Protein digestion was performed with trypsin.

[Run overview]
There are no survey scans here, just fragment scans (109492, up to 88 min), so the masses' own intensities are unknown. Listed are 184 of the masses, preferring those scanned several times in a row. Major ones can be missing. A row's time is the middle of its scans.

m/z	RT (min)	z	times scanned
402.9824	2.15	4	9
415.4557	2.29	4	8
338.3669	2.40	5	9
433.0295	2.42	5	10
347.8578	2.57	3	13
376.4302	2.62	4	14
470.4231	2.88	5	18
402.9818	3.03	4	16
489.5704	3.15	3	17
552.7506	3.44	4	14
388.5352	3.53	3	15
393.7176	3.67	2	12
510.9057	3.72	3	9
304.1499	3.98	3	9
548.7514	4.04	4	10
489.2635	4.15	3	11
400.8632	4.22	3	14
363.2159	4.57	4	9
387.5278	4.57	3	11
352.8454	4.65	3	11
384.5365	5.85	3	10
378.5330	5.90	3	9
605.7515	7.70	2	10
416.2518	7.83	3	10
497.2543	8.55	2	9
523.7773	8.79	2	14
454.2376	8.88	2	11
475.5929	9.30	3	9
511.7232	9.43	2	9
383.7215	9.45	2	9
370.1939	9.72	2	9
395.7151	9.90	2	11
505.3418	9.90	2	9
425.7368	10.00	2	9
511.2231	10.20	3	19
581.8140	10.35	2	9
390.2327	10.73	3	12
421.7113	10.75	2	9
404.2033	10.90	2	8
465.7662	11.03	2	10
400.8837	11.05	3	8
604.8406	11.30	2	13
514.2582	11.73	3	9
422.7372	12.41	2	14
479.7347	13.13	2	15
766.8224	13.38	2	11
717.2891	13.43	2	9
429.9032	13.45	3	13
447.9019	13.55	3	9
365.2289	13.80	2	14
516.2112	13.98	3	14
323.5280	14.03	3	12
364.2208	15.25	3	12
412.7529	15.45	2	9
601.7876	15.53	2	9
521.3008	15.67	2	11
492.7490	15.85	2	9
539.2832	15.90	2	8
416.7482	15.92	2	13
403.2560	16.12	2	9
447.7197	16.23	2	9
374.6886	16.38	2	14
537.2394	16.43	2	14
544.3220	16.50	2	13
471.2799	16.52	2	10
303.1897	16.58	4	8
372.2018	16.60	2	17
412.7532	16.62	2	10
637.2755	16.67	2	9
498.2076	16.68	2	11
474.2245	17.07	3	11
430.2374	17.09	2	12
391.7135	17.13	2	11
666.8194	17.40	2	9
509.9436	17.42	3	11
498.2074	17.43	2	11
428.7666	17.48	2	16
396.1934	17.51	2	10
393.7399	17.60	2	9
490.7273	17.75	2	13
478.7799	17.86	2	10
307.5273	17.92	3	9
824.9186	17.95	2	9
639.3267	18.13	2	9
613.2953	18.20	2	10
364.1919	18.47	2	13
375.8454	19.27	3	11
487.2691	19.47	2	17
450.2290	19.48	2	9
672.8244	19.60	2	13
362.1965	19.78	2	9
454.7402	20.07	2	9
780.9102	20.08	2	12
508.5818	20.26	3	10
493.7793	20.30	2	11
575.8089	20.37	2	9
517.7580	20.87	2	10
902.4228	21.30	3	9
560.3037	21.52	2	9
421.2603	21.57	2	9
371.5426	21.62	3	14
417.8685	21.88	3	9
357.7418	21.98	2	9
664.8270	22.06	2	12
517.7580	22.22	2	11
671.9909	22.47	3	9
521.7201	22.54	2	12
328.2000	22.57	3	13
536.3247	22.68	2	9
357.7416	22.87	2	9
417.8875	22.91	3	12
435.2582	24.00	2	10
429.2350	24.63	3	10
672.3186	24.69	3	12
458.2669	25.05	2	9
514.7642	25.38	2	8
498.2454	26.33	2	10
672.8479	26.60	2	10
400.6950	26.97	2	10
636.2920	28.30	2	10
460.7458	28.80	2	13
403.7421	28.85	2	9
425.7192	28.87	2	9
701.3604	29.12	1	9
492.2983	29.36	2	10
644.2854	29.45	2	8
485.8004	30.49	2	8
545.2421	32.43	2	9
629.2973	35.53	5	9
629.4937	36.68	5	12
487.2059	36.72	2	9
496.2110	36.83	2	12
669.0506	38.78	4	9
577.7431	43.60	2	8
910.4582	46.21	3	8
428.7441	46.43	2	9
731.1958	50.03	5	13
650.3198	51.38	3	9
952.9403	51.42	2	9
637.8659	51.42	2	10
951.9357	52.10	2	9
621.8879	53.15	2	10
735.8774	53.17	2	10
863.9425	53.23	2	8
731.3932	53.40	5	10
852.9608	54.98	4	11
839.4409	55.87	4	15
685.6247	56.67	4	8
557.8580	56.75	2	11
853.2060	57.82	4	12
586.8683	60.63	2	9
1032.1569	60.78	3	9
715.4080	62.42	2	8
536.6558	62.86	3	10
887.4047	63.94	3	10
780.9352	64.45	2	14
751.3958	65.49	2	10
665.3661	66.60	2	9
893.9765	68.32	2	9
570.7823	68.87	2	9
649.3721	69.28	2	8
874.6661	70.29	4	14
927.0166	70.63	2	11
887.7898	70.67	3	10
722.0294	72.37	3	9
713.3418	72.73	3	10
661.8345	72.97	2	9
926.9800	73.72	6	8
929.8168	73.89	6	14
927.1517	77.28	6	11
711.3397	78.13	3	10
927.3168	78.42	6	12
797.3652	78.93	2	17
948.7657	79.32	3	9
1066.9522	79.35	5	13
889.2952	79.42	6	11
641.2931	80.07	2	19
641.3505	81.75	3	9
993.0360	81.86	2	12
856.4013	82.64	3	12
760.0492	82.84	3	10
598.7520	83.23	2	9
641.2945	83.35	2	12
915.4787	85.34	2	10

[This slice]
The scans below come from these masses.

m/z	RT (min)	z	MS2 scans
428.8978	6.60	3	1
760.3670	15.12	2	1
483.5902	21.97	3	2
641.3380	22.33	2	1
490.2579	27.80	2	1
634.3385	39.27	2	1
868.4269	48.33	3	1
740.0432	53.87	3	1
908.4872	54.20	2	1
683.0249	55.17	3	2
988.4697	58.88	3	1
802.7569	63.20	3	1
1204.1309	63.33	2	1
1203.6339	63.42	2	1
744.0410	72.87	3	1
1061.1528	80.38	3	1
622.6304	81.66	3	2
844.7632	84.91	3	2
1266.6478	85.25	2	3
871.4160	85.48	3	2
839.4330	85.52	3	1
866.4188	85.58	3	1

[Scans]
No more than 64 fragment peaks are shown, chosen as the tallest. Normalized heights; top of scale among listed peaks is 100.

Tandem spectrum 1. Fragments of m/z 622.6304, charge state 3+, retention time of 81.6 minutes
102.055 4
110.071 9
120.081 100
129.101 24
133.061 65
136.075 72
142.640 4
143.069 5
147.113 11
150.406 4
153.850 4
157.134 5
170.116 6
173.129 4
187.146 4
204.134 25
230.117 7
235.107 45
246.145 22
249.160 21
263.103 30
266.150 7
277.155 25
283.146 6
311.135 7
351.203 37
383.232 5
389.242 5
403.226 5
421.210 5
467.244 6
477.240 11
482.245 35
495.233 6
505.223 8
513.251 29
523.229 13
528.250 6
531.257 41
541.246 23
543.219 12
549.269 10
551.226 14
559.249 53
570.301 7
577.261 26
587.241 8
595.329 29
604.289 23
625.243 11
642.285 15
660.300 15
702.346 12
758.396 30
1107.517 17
ID: FDNPSVVSDFYLMFGK 0.99
Assignments: {"120.081": "imm F", "129.101": "y1-H2O", "136.075": "imm Y", "147.113": "y1", "204.134": "y2", "235.107": "a2", "249.160": "int(YL-CO)", "263.103": "b2", "277.155": "int(YL)", "351.203": "y3", "383.232": "int(PSVV)", "482.245": "y4", "543.219": "b5-H2O", "595.329": "y5", "642.285": "b6-H2O", "660.300": "b6", "758.396": "y6", "1107.517": "y9"}

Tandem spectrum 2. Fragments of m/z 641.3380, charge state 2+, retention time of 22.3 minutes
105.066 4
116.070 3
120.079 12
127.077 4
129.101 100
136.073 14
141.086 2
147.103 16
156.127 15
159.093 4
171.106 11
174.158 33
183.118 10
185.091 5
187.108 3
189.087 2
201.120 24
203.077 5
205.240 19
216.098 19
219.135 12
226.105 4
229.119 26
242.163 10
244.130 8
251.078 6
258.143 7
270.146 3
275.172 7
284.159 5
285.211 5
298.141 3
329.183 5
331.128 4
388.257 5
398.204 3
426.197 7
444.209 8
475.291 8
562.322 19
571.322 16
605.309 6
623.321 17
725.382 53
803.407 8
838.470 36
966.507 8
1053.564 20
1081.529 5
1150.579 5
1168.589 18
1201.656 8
ID: IDSQIYSSLQK 0.99
Assignments: {"136.073": "imm Y", "216.098": "int(SQ)", "229.119": "b2", "258.143": "y2-NH3", "275.172": "y2", "298.141": "b3-H2O", "329.183": "int(SQI)", "331.128": "int(DSQ)", "388.257": "y3", "426.197": "b4-H2O", "444.209": "b4", "475.291": "y4", "562.322": "y5", "725.382": "y6", "838.470": "y7", "1053.564": "y9", "1150.579": "y10-H2O", "1168.589": "y10"}

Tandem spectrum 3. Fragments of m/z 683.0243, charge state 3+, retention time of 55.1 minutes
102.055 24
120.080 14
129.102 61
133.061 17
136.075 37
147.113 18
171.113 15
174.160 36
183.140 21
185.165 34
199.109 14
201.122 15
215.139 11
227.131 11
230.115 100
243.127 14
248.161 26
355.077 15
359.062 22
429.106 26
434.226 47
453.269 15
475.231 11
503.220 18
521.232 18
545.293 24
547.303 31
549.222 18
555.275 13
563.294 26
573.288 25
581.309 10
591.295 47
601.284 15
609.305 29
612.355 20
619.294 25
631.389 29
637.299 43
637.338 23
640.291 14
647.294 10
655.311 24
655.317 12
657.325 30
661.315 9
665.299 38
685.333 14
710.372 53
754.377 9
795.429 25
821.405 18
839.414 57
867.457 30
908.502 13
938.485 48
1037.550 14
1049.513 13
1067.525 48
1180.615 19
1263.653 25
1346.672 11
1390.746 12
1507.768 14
ID: VIDSNGAPLIEVEYLGETK 0.99
Assignments: {"102.055": "imm E", "129.102": "y1-H2O", "136.075": "imm Y", "147.113": "y1", "185.165": "a2", "248.161": "y2", "434.226": "y4", "453.269": "int(PLIE)", "547.303": "y5", "640.291": "b7-NH3", "657.325": "b7", "710.372": "y6", "754.377": "b8", "821.405": "y7-H2O", "839.414": "y7", "867.457": "b9", "938.485": "y8", "1049.513": "y9-H2O", "1067.525": "y9", "1180.615": "y10", "1390.746": "y12"}

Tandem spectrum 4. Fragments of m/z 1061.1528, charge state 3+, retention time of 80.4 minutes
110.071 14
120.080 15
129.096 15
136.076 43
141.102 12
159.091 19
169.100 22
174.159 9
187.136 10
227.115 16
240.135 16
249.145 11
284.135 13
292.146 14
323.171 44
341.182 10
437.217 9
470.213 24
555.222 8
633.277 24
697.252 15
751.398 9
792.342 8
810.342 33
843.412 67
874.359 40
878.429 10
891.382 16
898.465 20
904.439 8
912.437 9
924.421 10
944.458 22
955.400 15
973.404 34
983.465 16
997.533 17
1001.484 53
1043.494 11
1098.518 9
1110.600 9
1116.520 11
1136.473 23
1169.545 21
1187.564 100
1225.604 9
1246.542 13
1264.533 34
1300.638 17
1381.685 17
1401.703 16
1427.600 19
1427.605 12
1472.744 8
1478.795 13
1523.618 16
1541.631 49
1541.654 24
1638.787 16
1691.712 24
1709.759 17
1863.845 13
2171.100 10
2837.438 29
ID: EEDWHLYYQYNPAATIWGTPLYWGHA 0.99
Assignments: {"110.071": "imm H", "136.076": "imm Y", "159.091": "imm W", "227.115": "y2", "240.135": "int(PAA)", "284.135": "y3", "341.182": "int(PAAT)", "470.213": "y4", "633.277": "y5", "697.252": "b5", "792.342": "b6-H2O", "810.342": "b6", "843.412": "y7", "944.458": "y8", "955.400": "b7-H2O", "973.404": "b7", "983.465": "y9-H2O", "1001.484": "y9", "1136.473": "b8", "1169.545": "y10-H2O", "1187.564": "y10", "1264.533": "b9", "1300.638": "y11", "1401.703": "y12", "1427.600": "b10", "1472.744": "y13", "1523.618": "b11-H2O", "1541.631": "b11", "1691.712": "b13-H2O"}

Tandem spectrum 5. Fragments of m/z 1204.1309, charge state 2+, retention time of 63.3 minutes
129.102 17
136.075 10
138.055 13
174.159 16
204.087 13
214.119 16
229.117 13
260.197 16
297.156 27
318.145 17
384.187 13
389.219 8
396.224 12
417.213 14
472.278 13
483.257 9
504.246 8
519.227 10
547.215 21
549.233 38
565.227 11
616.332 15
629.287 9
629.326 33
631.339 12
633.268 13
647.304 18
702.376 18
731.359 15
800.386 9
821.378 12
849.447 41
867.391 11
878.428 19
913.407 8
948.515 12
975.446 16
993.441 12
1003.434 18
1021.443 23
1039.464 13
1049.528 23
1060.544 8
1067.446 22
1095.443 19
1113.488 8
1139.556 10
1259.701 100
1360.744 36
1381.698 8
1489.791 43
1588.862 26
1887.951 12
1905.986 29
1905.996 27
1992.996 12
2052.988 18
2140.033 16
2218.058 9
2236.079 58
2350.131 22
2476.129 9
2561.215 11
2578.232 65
ID: VNTVSPGYVETPITVFANQELK selected as M+1 0.99
Assignments: {"129.102": "y1-H2O", "136.075": "imm Y", "214.119": "b2", "260.197": "y2", "297.156": "b3-H2O", "318.145": "int(PGY)", "396.224": "b4-H2O", "417.213": "int(PGYV)", "483.257": "b5-H2O", "631.339": "y5", "647.304": "int(PGYVET)", "702.376": "y6", "800.386": "b8-H2O", "849.447": "y7", "948.515": "y8", "1259.701": "y11", "1360.744": "y12", "1489.791": "y13", "1588.862": "y14", "1905.996": "y17"}

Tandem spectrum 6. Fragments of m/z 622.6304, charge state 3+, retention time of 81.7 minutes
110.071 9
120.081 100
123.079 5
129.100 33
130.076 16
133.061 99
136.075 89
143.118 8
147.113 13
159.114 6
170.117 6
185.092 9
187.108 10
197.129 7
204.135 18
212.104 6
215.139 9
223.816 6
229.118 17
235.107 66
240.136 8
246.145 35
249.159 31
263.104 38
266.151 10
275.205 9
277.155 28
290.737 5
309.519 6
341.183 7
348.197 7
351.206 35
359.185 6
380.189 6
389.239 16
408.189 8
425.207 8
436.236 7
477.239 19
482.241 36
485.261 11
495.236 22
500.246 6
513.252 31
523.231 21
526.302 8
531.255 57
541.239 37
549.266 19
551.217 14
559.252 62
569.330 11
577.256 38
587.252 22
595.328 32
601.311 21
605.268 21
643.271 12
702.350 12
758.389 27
Same precursor as scan 1 and at about the same time. Recurring here: scan 1's b2, y1, y2, y3, y4, y5 and y6.
ID: FDNPSVVSDFYLMFGK 0.90
Assignments: {"120.081": "imm F", "136.075": "imm Y", "147.113": "y1", "187.108": "y2-NH3", "204.135": "y2", "235.107": "a2", "263.104": "b2", "351.206": "y3", "482.241": "y4", "595.328": "y5", "643.271": "b6-NH3", "758.389": "y6"}

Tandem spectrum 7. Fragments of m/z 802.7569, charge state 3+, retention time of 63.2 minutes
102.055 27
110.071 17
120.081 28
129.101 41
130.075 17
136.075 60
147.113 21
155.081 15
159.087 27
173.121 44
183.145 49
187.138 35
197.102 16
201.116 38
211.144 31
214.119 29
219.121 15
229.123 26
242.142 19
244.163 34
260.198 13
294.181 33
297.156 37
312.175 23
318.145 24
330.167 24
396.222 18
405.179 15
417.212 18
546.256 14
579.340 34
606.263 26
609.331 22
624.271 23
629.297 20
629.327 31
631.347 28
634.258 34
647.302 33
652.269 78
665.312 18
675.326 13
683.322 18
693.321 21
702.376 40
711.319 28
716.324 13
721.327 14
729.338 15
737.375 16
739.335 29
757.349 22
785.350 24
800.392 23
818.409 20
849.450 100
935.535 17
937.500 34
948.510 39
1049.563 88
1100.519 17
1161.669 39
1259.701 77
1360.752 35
ID: VNTVSPGYVETPITVFANQELK 0.99
Assignments: {"102.055": "imm E", "120.081": "imm F", "129.101": "y1-H2O", "136.075": "imm Y", "147.113": "y1", "214.119": "b2", "260.198": "y2", "297.156": "b3-H2O", "318.145": "int(PGY)", "330.167": "int(VET)", "396.222": "b4-H2O", "405.179": "int(SPGY)", "417.212": "int(PGYV)", "546.256": "int(PGYVE)", "631.347": "y5", "647.302": "int(PGYVET)", "702.376": "y6", "800.392": "b8-H2O", "818.409": "b8", "849.450": "y7", "948.510": "y8", "1049.563": "y9", "1259.701": "y11", "1360.752": "y12"}

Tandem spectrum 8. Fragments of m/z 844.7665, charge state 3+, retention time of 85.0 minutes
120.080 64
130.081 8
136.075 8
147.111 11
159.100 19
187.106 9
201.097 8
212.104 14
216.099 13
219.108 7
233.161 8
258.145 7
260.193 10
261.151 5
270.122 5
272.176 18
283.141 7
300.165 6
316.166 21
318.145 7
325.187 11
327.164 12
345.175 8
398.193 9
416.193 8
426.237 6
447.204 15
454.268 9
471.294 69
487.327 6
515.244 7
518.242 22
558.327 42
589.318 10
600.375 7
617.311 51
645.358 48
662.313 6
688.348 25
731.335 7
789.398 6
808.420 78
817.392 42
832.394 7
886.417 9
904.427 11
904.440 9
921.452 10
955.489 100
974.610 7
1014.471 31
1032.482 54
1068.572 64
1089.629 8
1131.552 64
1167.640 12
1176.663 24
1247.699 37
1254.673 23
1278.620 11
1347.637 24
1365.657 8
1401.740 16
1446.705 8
ID: WIM(+15.99)AVAESQVFSVLFYSSPNLK 0.95
Assignments: {"120.080": "imm F", "136.075": "imm Y", "147.111": "y1", "187.106": "int(SV)", "212.104": "int(PN)", "216.099": "int(SQ)", "272.176": "a2", "318.145": "int(M(+15.99)AV)", "325.187": "int(PNL)", "447.204": "b3", "454.268": "y4-NH3", "471.294": "y4", "518.242": "b4", "558.327": "y5", "589.318": "a5", "617.311": "b5", "645.358": "y6", "688.348": "b6", "789.398": "a7", "808.420": "y7", "817.392": "b7", "886.417": "b8-H2O", "904.427": "b8", "955.489": "y8", "1014.471": "b9-H2O", "1032.482": "b9", "1068.572": "y9", "1131.552": "b10", "1167.640": "y10", "1254.673": "y11", "1278.620": "b11", "1347.637": "b12-H2O", "1365.657": "b12", "1401.740": "y12", "1446.705": "b13-H2O"}

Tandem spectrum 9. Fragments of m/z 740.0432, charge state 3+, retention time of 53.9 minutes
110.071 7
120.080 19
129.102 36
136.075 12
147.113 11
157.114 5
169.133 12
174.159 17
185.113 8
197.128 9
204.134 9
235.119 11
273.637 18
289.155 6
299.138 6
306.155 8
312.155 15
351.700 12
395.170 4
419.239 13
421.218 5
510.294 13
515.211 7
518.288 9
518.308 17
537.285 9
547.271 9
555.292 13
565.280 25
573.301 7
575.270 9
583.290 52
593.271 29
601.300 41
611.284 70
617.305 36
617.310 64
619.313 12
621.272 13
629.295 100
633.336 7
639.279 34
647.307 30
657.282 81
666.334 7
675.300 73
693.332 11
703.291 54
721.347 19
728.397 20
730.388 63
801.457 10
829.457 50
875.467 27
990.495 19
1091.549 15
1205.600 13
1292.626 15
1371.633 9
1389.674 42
ID: PVDPHAIVPSNTDFAFSLYK 0.99
Assignments: {"110.071": "imm H", "120.080": "imm F", "129.102": "y1-H2O", "136.075": "imm Y", "147.113": "y1", "169.133": "a2", "197.128": "b2", "273.637": "b5++", "299.138": "int(PSN)", "306.155": "int(PHA)", "312.155": "b3", "419.239": "int(PHAI)", "510.294": "y4", "515.211": "int(PSNTD)", "518.308": "int(PHAIV)", "555.292": "b11-H2O++", "617.305": "b6", "728.397": "y6", "730.388": "b7", "801.457": "a8", "829.457": "b8", "875.467": "y7", "990.495": "y8", "1091.549": "y9", "1292.626": "y11", "1389.674": "y12"}

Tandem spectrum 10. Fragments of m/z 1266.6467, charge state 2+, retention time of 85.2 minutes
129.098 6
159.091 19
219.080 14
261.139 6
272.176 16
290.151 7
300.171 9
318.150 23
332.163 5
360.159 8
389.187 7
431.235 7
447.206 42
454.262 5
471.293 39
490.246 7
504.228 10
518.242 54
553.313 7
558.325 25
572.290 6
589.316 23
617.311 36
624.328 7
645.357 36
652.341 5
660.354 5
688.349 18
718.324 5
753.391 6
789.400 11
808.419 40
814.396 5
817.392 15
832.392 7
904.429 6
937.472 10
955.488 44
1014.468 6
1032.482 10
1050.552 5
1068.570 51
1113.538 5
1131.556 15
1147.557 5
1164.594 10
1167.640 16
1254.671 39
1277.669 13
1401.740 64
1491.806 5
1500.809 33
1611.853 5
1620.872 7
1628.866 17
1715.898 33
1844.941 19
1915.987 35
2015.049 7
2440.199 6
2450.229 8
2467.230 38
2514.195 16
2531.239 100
The same neutral mass as scan 8, at another charge and at about the same time. Shared peaks include scan 8's y5, y6, y7, y8, y9, y10, y11 and y12.
ID: WIM(+15.99)AVAESQVFSVLFYSSPNLK 0.98
Assignments: {"159.091": "imm W", "219.080": "int(M(+15.99)A)", "272.176": "a2", "300.171": "b2", "318.150": "int(M(+15.99)AV)", "332.163": "int(IM(+15.99)A)", "389.187": "int(M(+15.99)AVA)", "431.235": "int(IM(+15.99)AV)", "447.206": "b3", "454.262": "y4-NH3", "471.293": "y4", "490.246": "a4", "518.242": "b4", "553.313": "b5-CH4SO", "558.325": "y5", "589.316": "a5", "617.311": "b5", "645.357": "y6", "660.354": "a6", "688.349": "b6", "753.391": "b7-CH4SO", "789.400": "a7", "808.419": "y7", "817.392": "b7", "904.429": "b8", "937.472": "y8-H2O", "955.488": "y8", "1014.468": "b9-H2O", "1032.482": "b9", "1050.552": "y9-H2O", "1068.570": "y9", "1113.538": "b10-H2O", "1131.556": "b10", "1164.594": "y21-H2O++", "1167.640": "y10", "1254.671": "y11", "1401.740": "y12", "1500.809": "y13", "1611.853": "y14-NH3", "1628.866": "y14", "1715.898": "y15", "1844.941": "y16", "1915.987": "y17", "2015.049": "y18"}

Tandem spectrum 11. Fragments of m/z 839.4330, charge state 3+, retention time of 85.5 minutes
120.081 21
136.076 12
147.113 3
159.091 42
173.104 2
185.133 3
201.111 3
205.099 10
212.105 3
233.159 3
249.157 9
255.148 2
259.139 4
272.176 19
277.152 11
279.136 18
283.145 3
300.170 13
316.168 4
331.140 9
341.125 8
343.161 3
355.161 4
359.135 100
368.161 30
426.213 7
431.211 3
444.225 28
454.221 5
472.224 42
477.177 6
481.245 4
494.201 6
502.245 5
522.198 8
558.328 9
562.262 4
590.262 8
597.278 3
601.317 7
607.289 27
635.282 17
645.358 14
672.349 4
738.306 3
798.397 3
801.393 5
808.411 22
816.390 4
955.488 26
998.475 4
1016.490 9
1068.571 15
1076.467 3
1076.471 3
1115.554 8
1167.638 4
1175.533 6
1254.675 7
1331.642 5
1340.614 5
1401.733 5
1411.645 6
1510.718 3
Compared with scan 8, the neutral mass is about 16.00 Da lighter. Recurring here: scan 8's y5, y6, y7, y8, y9, y10, y11 and y12. Shifted by that mass: that scan's b3 to 431.211, b4 to 502.245, b5 to 601.317, b6 to 672.349, b7 to 801.393.
ID: WIMAVAESQVFSVLFYSSPNLK 0.99
Assignments: {"120.081": "imm F", "136.076": "imm Y", "147.113": "y1", "159.091": "imm W", "272.176": "a2", "300.170": "b2", "316.168": "int(IMA)", "431.211": "b3", "502.245": "b4", "558.328": "y5", "601.317": "b5", "645.358": "y6", "672.349": "b6", "801.393": "b7", "808.411": "y7", "955.488": "y8", "998.475": "b9-H2O", "1016.490": "b9", "1068.571": "y9", "1115.554": "b10", "1167.638": "y10", "1254.675": "y11", "1331.642": "b12-H2O", "1401.733": "y12"}

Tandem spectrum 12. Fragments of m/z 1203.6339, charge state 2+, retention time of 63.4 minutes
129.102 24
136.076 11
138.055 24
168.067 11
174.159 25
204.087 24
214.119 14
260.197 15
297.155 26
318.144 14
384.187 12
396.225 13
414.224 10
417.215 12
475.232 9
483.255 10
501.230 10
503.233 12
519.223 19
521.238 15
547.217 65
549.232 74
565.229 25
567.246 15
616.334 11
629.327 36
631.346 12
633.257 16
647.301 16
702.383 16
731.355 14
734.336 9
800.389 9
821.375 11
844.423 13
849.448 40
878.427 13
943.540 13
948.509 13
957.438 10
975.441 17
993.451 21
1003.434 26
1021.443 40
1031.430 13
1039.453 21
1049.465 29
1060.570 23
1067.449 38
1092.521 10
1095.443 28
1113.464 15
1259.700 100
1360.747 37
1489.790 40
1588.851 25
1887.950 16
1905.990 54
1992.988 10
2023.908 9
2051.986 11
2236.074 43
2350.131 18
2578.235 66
Same neutral mass as scan 7, at another charge and at about the same time. Recurring here: that scan's b2, y2, y5, y6, y7, y8, y11 and y12.
ID: VNTVSPGYVETPITVFANQELK 0.99
Assignments: {"129.102": "y1-H2O", "136.076": "imm Y", "214.119": "b2", "260.197": "y2", "297.155": "b3-H2O", "318.144": "int(PGY)", "396.225": "b4-H2O", "417.215": "int(PGYV)", "483.255": "b5-H2O", "631.346": "y5", "647.301": "int(PGYVET)", "702.383": "y6", "800.389": "b8-H2O", "849.448": "y7", "948.509": "y8", "1259.700": "y11", "1360.747": "y12", "1489.790": "y13", "1588.851": "y14", "1905.990": "y17"}

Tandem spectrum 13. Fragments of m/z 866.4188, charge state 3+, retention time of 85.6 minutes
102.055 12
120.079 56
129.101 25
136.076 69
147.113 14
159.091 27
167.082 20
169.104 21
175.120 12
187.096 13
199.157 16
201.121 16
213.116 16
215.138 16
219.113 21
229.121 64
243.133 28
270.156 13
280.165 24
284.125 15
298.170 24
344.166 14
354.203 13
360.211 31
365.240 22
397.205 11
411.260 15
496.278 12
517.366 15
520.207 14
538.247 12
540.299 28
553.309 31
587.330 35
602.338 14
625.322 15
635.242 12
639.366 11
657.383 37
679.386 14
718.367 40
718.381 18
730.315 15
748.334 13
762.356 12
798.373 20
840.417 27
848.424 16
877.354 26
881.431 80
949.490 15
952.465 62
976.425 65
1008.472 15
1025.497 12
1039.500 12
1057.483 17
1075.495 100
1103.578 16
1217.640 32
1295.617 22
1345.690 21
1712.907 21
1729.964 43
ID: TGSYEFILNYIDDLAYMNIGAGR selected as M+1 0.90
Assignments: {"102.055": "imm E", "120.079": "imm F", "136.076": "imm Y", "175.120": "y1", "520.207": "b5-H2O", "587.330": "y6", "718.367": "y7", "798.373": "b7", "881.431": "y8", "952.465": "y9", "1008.472": "b9-NH3", "1025.497": "b9", "1295.617": "y12"}

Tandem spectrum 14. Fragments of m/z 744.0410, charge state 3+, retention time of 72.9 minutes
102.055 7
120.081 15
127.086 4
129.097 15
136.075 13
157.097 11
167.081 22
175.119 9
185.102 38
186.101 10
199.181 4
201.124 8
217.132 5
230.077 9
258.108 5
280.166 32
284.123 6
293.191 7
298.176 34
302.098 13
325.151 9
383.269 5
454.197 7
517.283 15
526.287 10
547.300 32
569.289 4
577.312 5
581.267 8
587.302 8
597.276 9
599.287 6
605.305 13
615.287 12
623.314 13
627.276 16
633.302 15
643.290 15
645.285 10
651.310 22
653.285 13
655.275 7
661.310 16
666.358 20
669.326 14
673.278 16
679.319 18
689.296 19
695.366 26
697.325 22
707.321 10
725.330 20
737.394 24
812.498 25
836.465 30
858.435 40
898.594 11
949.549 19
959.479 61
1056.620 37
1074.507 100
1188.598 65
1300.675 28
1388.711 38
ID: (-17.03)-QNVEQASEAGANVIVAGTSVFR 0.90
Assignments: {"102.055": "imm E", "120.081": "imm F", "175.119": "y1", "325.151": "b3", "454.197": "b4", "653.285": "b6", "666.358": "y6", "737.394": "y7", "836.465": "y8", "949.549": "y9"}

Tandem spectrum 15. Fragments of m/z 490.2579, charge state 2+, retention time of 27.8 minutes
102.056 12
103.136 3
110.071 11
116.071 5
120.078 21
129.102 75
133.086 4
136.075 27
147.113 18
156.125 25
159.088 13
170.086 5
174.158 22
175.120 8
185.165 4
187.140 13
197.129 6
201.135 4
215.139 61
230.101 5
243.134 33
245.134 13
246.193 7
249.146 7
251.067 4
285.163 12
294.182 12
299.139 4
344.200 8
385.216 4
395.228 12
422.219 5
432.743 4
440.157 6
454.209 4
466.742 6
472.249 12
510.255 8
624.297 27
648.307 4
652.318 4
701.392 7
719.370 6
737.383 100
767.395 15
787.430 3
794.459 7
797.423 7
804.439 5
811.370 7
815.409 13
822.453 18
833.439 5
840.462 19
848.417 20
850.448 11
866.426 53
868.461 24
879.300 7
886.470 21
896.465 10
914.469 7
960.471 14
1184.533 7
ID: LELNDTFK 0.99
Assignments: {"102.056": "imm E", "120.078": "imm F", "129.102": "y1-H2O", "147.113": "y1", "215.139": "a2", "243.134": "b2", "294.182": "y2", "395.228": "y3", "510.255": "y4", "624.297": "y5", "719.370": "y6-H2O", "737.383": "y6", "848.417": "y7-H2O", "866.426": "y7"}

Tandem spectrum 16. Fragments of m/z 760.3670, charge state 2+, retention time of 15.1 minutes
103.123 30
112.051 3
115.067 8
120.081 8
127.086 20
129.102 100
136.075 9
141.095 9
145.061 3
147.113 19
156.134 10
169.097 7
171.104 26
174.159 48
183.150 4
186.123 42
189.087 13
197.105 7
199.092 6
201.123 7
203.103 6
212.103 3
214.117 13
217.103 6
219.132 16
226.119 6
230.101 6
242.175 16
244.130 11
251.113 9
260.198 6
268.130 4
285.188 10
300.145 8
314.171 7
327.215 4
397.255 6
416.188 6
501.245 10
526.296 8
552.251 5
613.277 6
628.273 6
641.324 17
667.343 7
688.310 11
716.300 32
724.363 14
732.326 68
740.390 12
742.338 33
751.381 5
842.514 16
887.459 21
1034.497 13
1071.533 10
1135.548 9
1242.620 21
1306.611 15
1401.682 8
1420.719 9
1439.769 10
ID: NVGNTM(+15.99)FVDEHLK 0.99
Assignments: {"120.081": "imm F", "129.102": "y1-H2O", "147.113": "y1", "186.123": "a2", "214.117": "b2", "260.198": "y2", "397.255": "y3", "526.296": "y4", "641.324": "y5", "740.390": "y6", "887.459": "y7", "1034.497": "y8", "1135.548": "y9", "1306.611": "y11"}

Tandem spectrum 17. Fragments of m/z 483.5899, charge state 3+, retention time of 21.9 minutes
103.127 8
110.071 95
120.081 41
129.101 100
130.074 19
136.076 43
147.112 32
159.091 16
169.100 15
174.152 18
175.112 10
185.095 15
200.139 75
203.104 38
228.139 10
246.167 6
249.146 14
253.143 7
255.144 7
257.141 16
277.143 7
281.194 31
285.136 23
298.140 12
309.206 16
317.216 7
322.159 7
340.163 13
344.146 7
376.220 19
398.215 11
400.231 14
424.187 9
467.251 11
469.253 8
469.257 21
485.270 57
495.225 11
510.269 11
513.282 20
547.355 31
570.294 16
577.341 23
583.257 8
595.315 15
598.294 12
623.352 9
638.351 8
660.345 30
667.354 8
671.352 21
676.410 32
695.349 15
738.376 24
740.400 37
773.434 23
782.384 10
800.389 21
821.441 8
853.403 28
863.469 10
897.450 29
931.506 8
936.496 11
ID: LPSNTYIFHAGTK 0.90
Assignments: {"110.071": "imm H", "120.081": "imm F", "129.101": "y1-H2O", "136.076": "imm Y", "147.112": "y1", "257.141": "y5++", "322.159": "y6-NH3++", "376.220": "y4", "469.257": "int(IFHA)", "510.269": "y9-H2O++", "513.282": "y5", "660.345": "y6", "773.434": "y7", "936.496": "b8"}

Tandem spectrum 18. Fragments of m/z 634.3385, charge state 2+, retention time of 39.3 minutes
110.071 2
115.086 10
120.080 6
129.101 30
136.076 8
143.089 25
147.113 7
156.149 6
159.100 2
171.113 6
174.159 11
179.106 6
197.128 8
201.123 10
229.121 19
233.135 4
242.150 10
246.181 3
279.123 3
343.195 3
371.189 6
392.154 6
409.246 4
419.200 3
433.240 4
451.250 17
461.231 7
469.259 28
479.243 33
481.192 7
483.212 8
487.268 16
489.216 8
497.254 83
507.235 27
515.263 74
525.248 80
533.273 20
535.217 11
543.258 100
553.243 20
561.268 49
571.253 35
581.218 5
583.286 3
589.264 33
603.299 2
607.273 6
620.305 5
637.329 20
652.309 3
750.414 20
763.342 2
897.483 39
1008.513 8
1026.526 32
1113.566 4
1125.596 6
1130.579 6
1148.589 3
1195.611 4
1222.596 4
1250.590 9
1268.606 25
ID: AAVEFINNYVK 0.99
Assignments: {"115.086": "a2", "120.080": "imm F", "129.101": "y1-H2O", "136.076": "imm Y", "147.113": "y1", "242.150": "b3", "246.181": "y2", "343.195": "a4", "371.189": "b4", "409.246": "y3", "620.305": "y5-NH3", "637.329": "y5", "750.414": "y6", "897.483": "y7", "1008.513": "y8-H2O", "1026.526": "y8", "1125.596": "y9"}

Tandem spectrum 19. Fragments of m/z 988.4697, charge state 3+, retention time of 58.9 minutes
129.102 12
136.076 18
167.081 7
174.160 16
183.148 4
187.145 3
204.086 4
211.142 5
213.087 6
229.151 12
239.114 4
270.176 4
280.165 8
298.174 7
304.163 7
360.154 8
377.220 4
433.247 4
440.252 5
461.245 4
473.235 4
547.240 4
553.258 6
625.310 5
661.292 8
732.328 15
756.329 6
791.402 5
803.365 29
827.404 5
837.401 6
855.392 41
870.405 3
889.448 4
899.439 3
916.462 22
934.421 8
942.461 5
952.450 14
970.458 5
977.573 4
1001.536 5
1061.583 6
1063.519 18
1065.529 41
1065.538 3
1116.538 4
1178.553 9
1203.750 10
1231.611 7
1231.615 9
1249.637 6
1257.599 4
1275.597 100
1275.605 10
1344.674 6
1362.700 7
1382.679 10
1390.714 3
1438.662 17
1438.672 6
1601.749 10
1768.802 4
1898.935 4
ID: KEM(+15.99)STYVPLPSIYYPDFIAANQDER 0.90
Assignments: {"136.076": "imm Y", "183.148": "int(PL-CO)", "211.142": "int(PL)", "213.087": "int(PD)", "304.163": "y2", "360.154": "int(PDF)", "625.310": "b11++", "661.292": "y5", "732.328": "y6", "756.329": "b6", "803.365": "y7", "827.404": "a7", "855.392": "b7", "916.462": "y8", "952.450": "b8", "1001.536": "b9-CH4SO", "1063.519": "y9", "1065.529": "b9", "1116.538": "b19++", "1178.553": "y10", "1231.611": "b11-H2O", "1257.599": "y11-H2O", "1275.597": "y11", "1344.674": "b12-H2O", "1362.700": "b12", "1438.662": "y12"}

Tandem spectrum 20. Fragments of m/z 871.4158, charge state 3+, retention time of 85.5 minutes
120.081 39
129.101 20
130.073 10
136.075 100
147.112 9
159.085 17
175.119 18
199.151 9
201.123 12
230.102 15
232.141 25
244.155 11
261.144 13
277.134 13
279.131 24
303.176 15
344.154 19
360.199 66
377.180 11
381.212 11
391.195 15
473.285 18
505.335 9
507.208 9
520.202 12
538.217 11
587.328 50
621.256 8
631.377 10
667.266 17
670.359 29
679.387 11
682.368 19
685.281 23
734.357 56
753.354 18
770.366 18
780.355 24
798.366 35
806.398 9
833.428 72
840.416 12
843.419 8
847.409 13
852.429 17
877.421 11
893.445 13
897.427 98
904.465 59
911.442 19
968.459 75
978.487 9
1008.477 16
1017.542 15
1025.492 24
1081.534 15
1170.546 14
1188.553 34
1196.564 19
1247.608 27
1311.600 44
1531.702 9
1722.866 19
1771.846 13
ID: TGSYEFILNYIDDLAYM(+15.99)NIGAGR 0.99
Assignments: {"120.081": "imm F", "136.075": "imm Y", "175.119": "y1", "232.141": "y2", "303.176": "y3", "360.199": "y4", "391.195": "int(LNY)", "473.285": "y5", "507.208": "int(YIDD)", "520.202": "b5-H2O", "538.217": "b5", "587.328": "y6", "667.266": "b6-H2O", "670.359": "y7-CH4SO", "685.281": "b6", "734.357": "y7", "770.366": "a7", "780.355": "b7-H2O", "798.366": "b7", "833.428": "y8-CH4SO", "893.445": "b8-H2O", "897.427": "y8", "904.465": "y9-CH4SO", "911.442": "b8", "968.459": "y9", "1008.477": "b9-NH3", "1017.542": "y10-CH4SO", "1025.492": "b9", "1081.534": "y10", "1170.546": "b10-H2O", "1188.553": "b10", "1196.564": "y11", "1247.608": "y22-NH3++", "1311.600": "y12", "1531.702": "b13"}

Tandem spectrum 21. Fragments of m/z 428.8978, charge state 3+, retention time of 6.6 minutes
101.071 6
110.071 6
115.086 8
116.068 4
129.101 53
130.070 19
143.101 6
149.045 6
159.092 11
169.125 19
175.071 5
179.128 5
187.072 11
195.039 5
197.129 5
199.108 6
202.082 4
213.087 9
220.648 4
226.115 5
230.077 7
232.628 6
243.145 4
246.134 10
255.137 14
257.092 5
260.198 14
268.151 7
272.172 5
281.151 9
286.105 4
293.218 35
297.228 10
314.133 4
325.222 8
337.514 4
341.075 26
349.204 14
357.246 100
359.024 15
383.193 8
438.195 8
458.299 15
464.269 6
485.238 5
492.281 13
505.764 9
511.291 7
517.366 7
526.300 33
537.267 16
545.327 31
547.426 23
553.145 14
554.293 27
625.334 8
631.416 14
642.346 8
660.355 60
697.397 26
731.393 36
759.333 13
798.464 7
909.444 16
ID: DNKPVADSTPLK 0.99
Assignments: {"129.101": "y1-H2O", "179.128": "y3++", "202.082": "a2", "220.648": "y4-H2O++", "230.077": "b2", "260.198": "y2", "325.222": "int(KPV)", "357.246": "y3", "383.193": "int(PVAD)", "438.195": "b4-NH3", "458.299": "y4", "464.269": "y9++", "526.300": "a5", "537.267": "b5-NH3", "545.327": "y5", "554.293": "b5", "625.334": "b6", "642.346": "y6-H2O", "660.355": "y6", "731.393": "y7"}

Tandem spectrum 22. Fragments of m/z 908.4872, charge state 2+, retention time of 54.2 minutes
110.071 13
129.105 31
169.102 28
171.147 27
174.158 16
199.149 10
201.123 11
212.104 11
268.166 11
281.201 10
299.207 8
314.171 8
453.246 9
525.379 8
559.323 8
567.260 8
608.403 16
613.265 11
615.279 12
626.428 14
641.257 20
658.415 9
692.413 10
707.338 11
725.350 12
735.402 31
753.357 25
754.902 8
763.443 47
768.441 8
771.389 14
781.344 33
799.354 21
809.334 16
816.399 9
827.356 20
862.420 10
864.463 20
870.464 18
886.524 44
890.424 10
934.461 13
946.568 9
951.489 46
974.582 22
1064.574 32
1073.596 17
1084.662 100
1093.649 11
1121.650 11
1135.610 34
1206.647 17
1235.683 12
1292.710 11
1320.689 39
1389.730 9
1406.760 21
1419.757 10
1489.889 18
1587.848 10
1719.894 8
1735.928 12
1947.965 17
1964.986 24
ID: DIPAVNAAISGDQILYR 0.99
Assignments: {"201.123": "a2", "268.166": "int(PAV)", "453.246": "int(PAVNA)", "692.413": "y5", "864.463": "y7", "934.461": "y8-NH3", "951.489": "y8", "1064.574": "y9", "1135.610": "y10", "1206.647": "y11", "1320.689": "y12", "1419.757": "y13", "1587.848": "y15"}

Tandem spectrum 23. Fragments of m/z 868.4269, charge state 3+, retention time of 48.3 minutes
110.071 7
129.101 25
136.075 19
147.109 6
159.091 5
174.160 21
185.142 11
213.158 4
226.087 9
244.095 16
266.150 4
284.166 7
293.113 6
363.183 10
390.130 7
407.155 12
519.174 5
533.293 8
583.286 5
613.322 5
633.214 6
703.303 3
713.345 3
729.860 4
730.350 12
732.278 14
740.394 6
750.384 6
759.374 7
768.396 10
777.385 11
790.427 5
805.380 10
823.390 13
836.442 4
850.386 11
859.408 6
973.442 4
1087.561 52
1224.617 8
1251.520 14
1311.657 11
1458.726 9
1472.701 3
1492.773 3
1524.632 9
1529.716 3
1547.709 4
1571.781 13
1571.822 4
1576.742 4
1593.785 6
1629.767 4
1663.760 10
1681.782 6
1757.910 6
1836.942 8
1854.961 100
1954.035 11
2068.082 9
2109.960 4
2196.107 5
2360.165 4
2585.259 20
ID: QDYENVPSVIFSHPEAGSIGLSEK 0.99
Assignments: {"110.071": "imm H", "129.101": "y1-H2O", "136.075": "imm Y", "213.158": "int(VI)", "226.087": "b2-H2O", "244.095": "b2", "293.113": "int(YE)", "363.183": "y3", "390.130": "b3-NH3", "407.155": "b3", "519.174": "b4-NH3", "533.293": "y5", "633.214": "b5-NH3", "729.860": "y14++", "732.278": "b6-NH3", "790.427": "y8", "1087.561": "y11", "1224.617": "y12", "1311.657": "y13", "1458.726": "y14", "1571.822": "y15", "1757.910": "y17", "1836.942": "y18-H2O", "1854.961": "y18", "1954.035": "y19", "2068.082": "y20", "2109.960": "b20-H2O", "2360.165": "y22"}

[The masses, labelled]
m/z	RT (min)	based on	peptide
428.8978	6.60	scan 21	DNKPVADSTPLK
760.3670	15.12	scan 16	NVGNTM(+15.99)FVDEHLK
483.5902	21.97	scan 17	LPSNTYIFHAGTK
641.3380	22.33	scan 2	IDSQIYSSLQK
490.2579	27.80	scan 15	LELNDTFK
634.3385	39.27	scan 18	AAVEFINNYVK
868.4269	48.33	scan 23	QDYENVPSVIFSHPEAGSIGLSEK
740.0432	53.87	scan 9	PVDPHAIVPSNTDFAFSLYK
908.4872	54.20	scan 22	DIPAVNAAISGDQILYR
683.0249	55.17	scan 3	VIDSNGAPLIEVEYLGETK
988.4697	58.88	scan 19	KEM(+15.99)STYVPLPSIYYPDFIAANQDER
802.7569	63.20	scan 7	VNTVSPGYVETPITVFANQELK
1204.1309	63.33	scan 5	VNTVSPGYVETPITVFANQELK selected as M+1
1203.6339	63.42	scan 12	VNTVSPGYVETPITVFANQELK
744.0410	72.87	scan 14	(-17.03)-QNVEQASEAGANVIVAGTSVFR
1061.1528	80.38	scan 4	EEDWHLYYQYNPAATIWGTPLYWGHA
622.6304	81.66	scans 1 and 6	FDNPSVVSDFYLMFGK
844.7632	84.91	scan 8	WIM(+15.99)AVAESQVFSVLFYSSPNLK
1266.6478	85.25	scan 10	WIM(+15.99)AVAESQVFSVLFYSSPNLK
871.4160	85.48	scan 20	TGSYEFILNYIDDLAYM(+15.99)NIGAGR
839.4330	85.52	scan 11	WIMAVAESQVFSVLFYSSPNLK
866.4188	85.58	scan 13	TGSYEFILNYIDDLAYMNIGAGR selected as M+1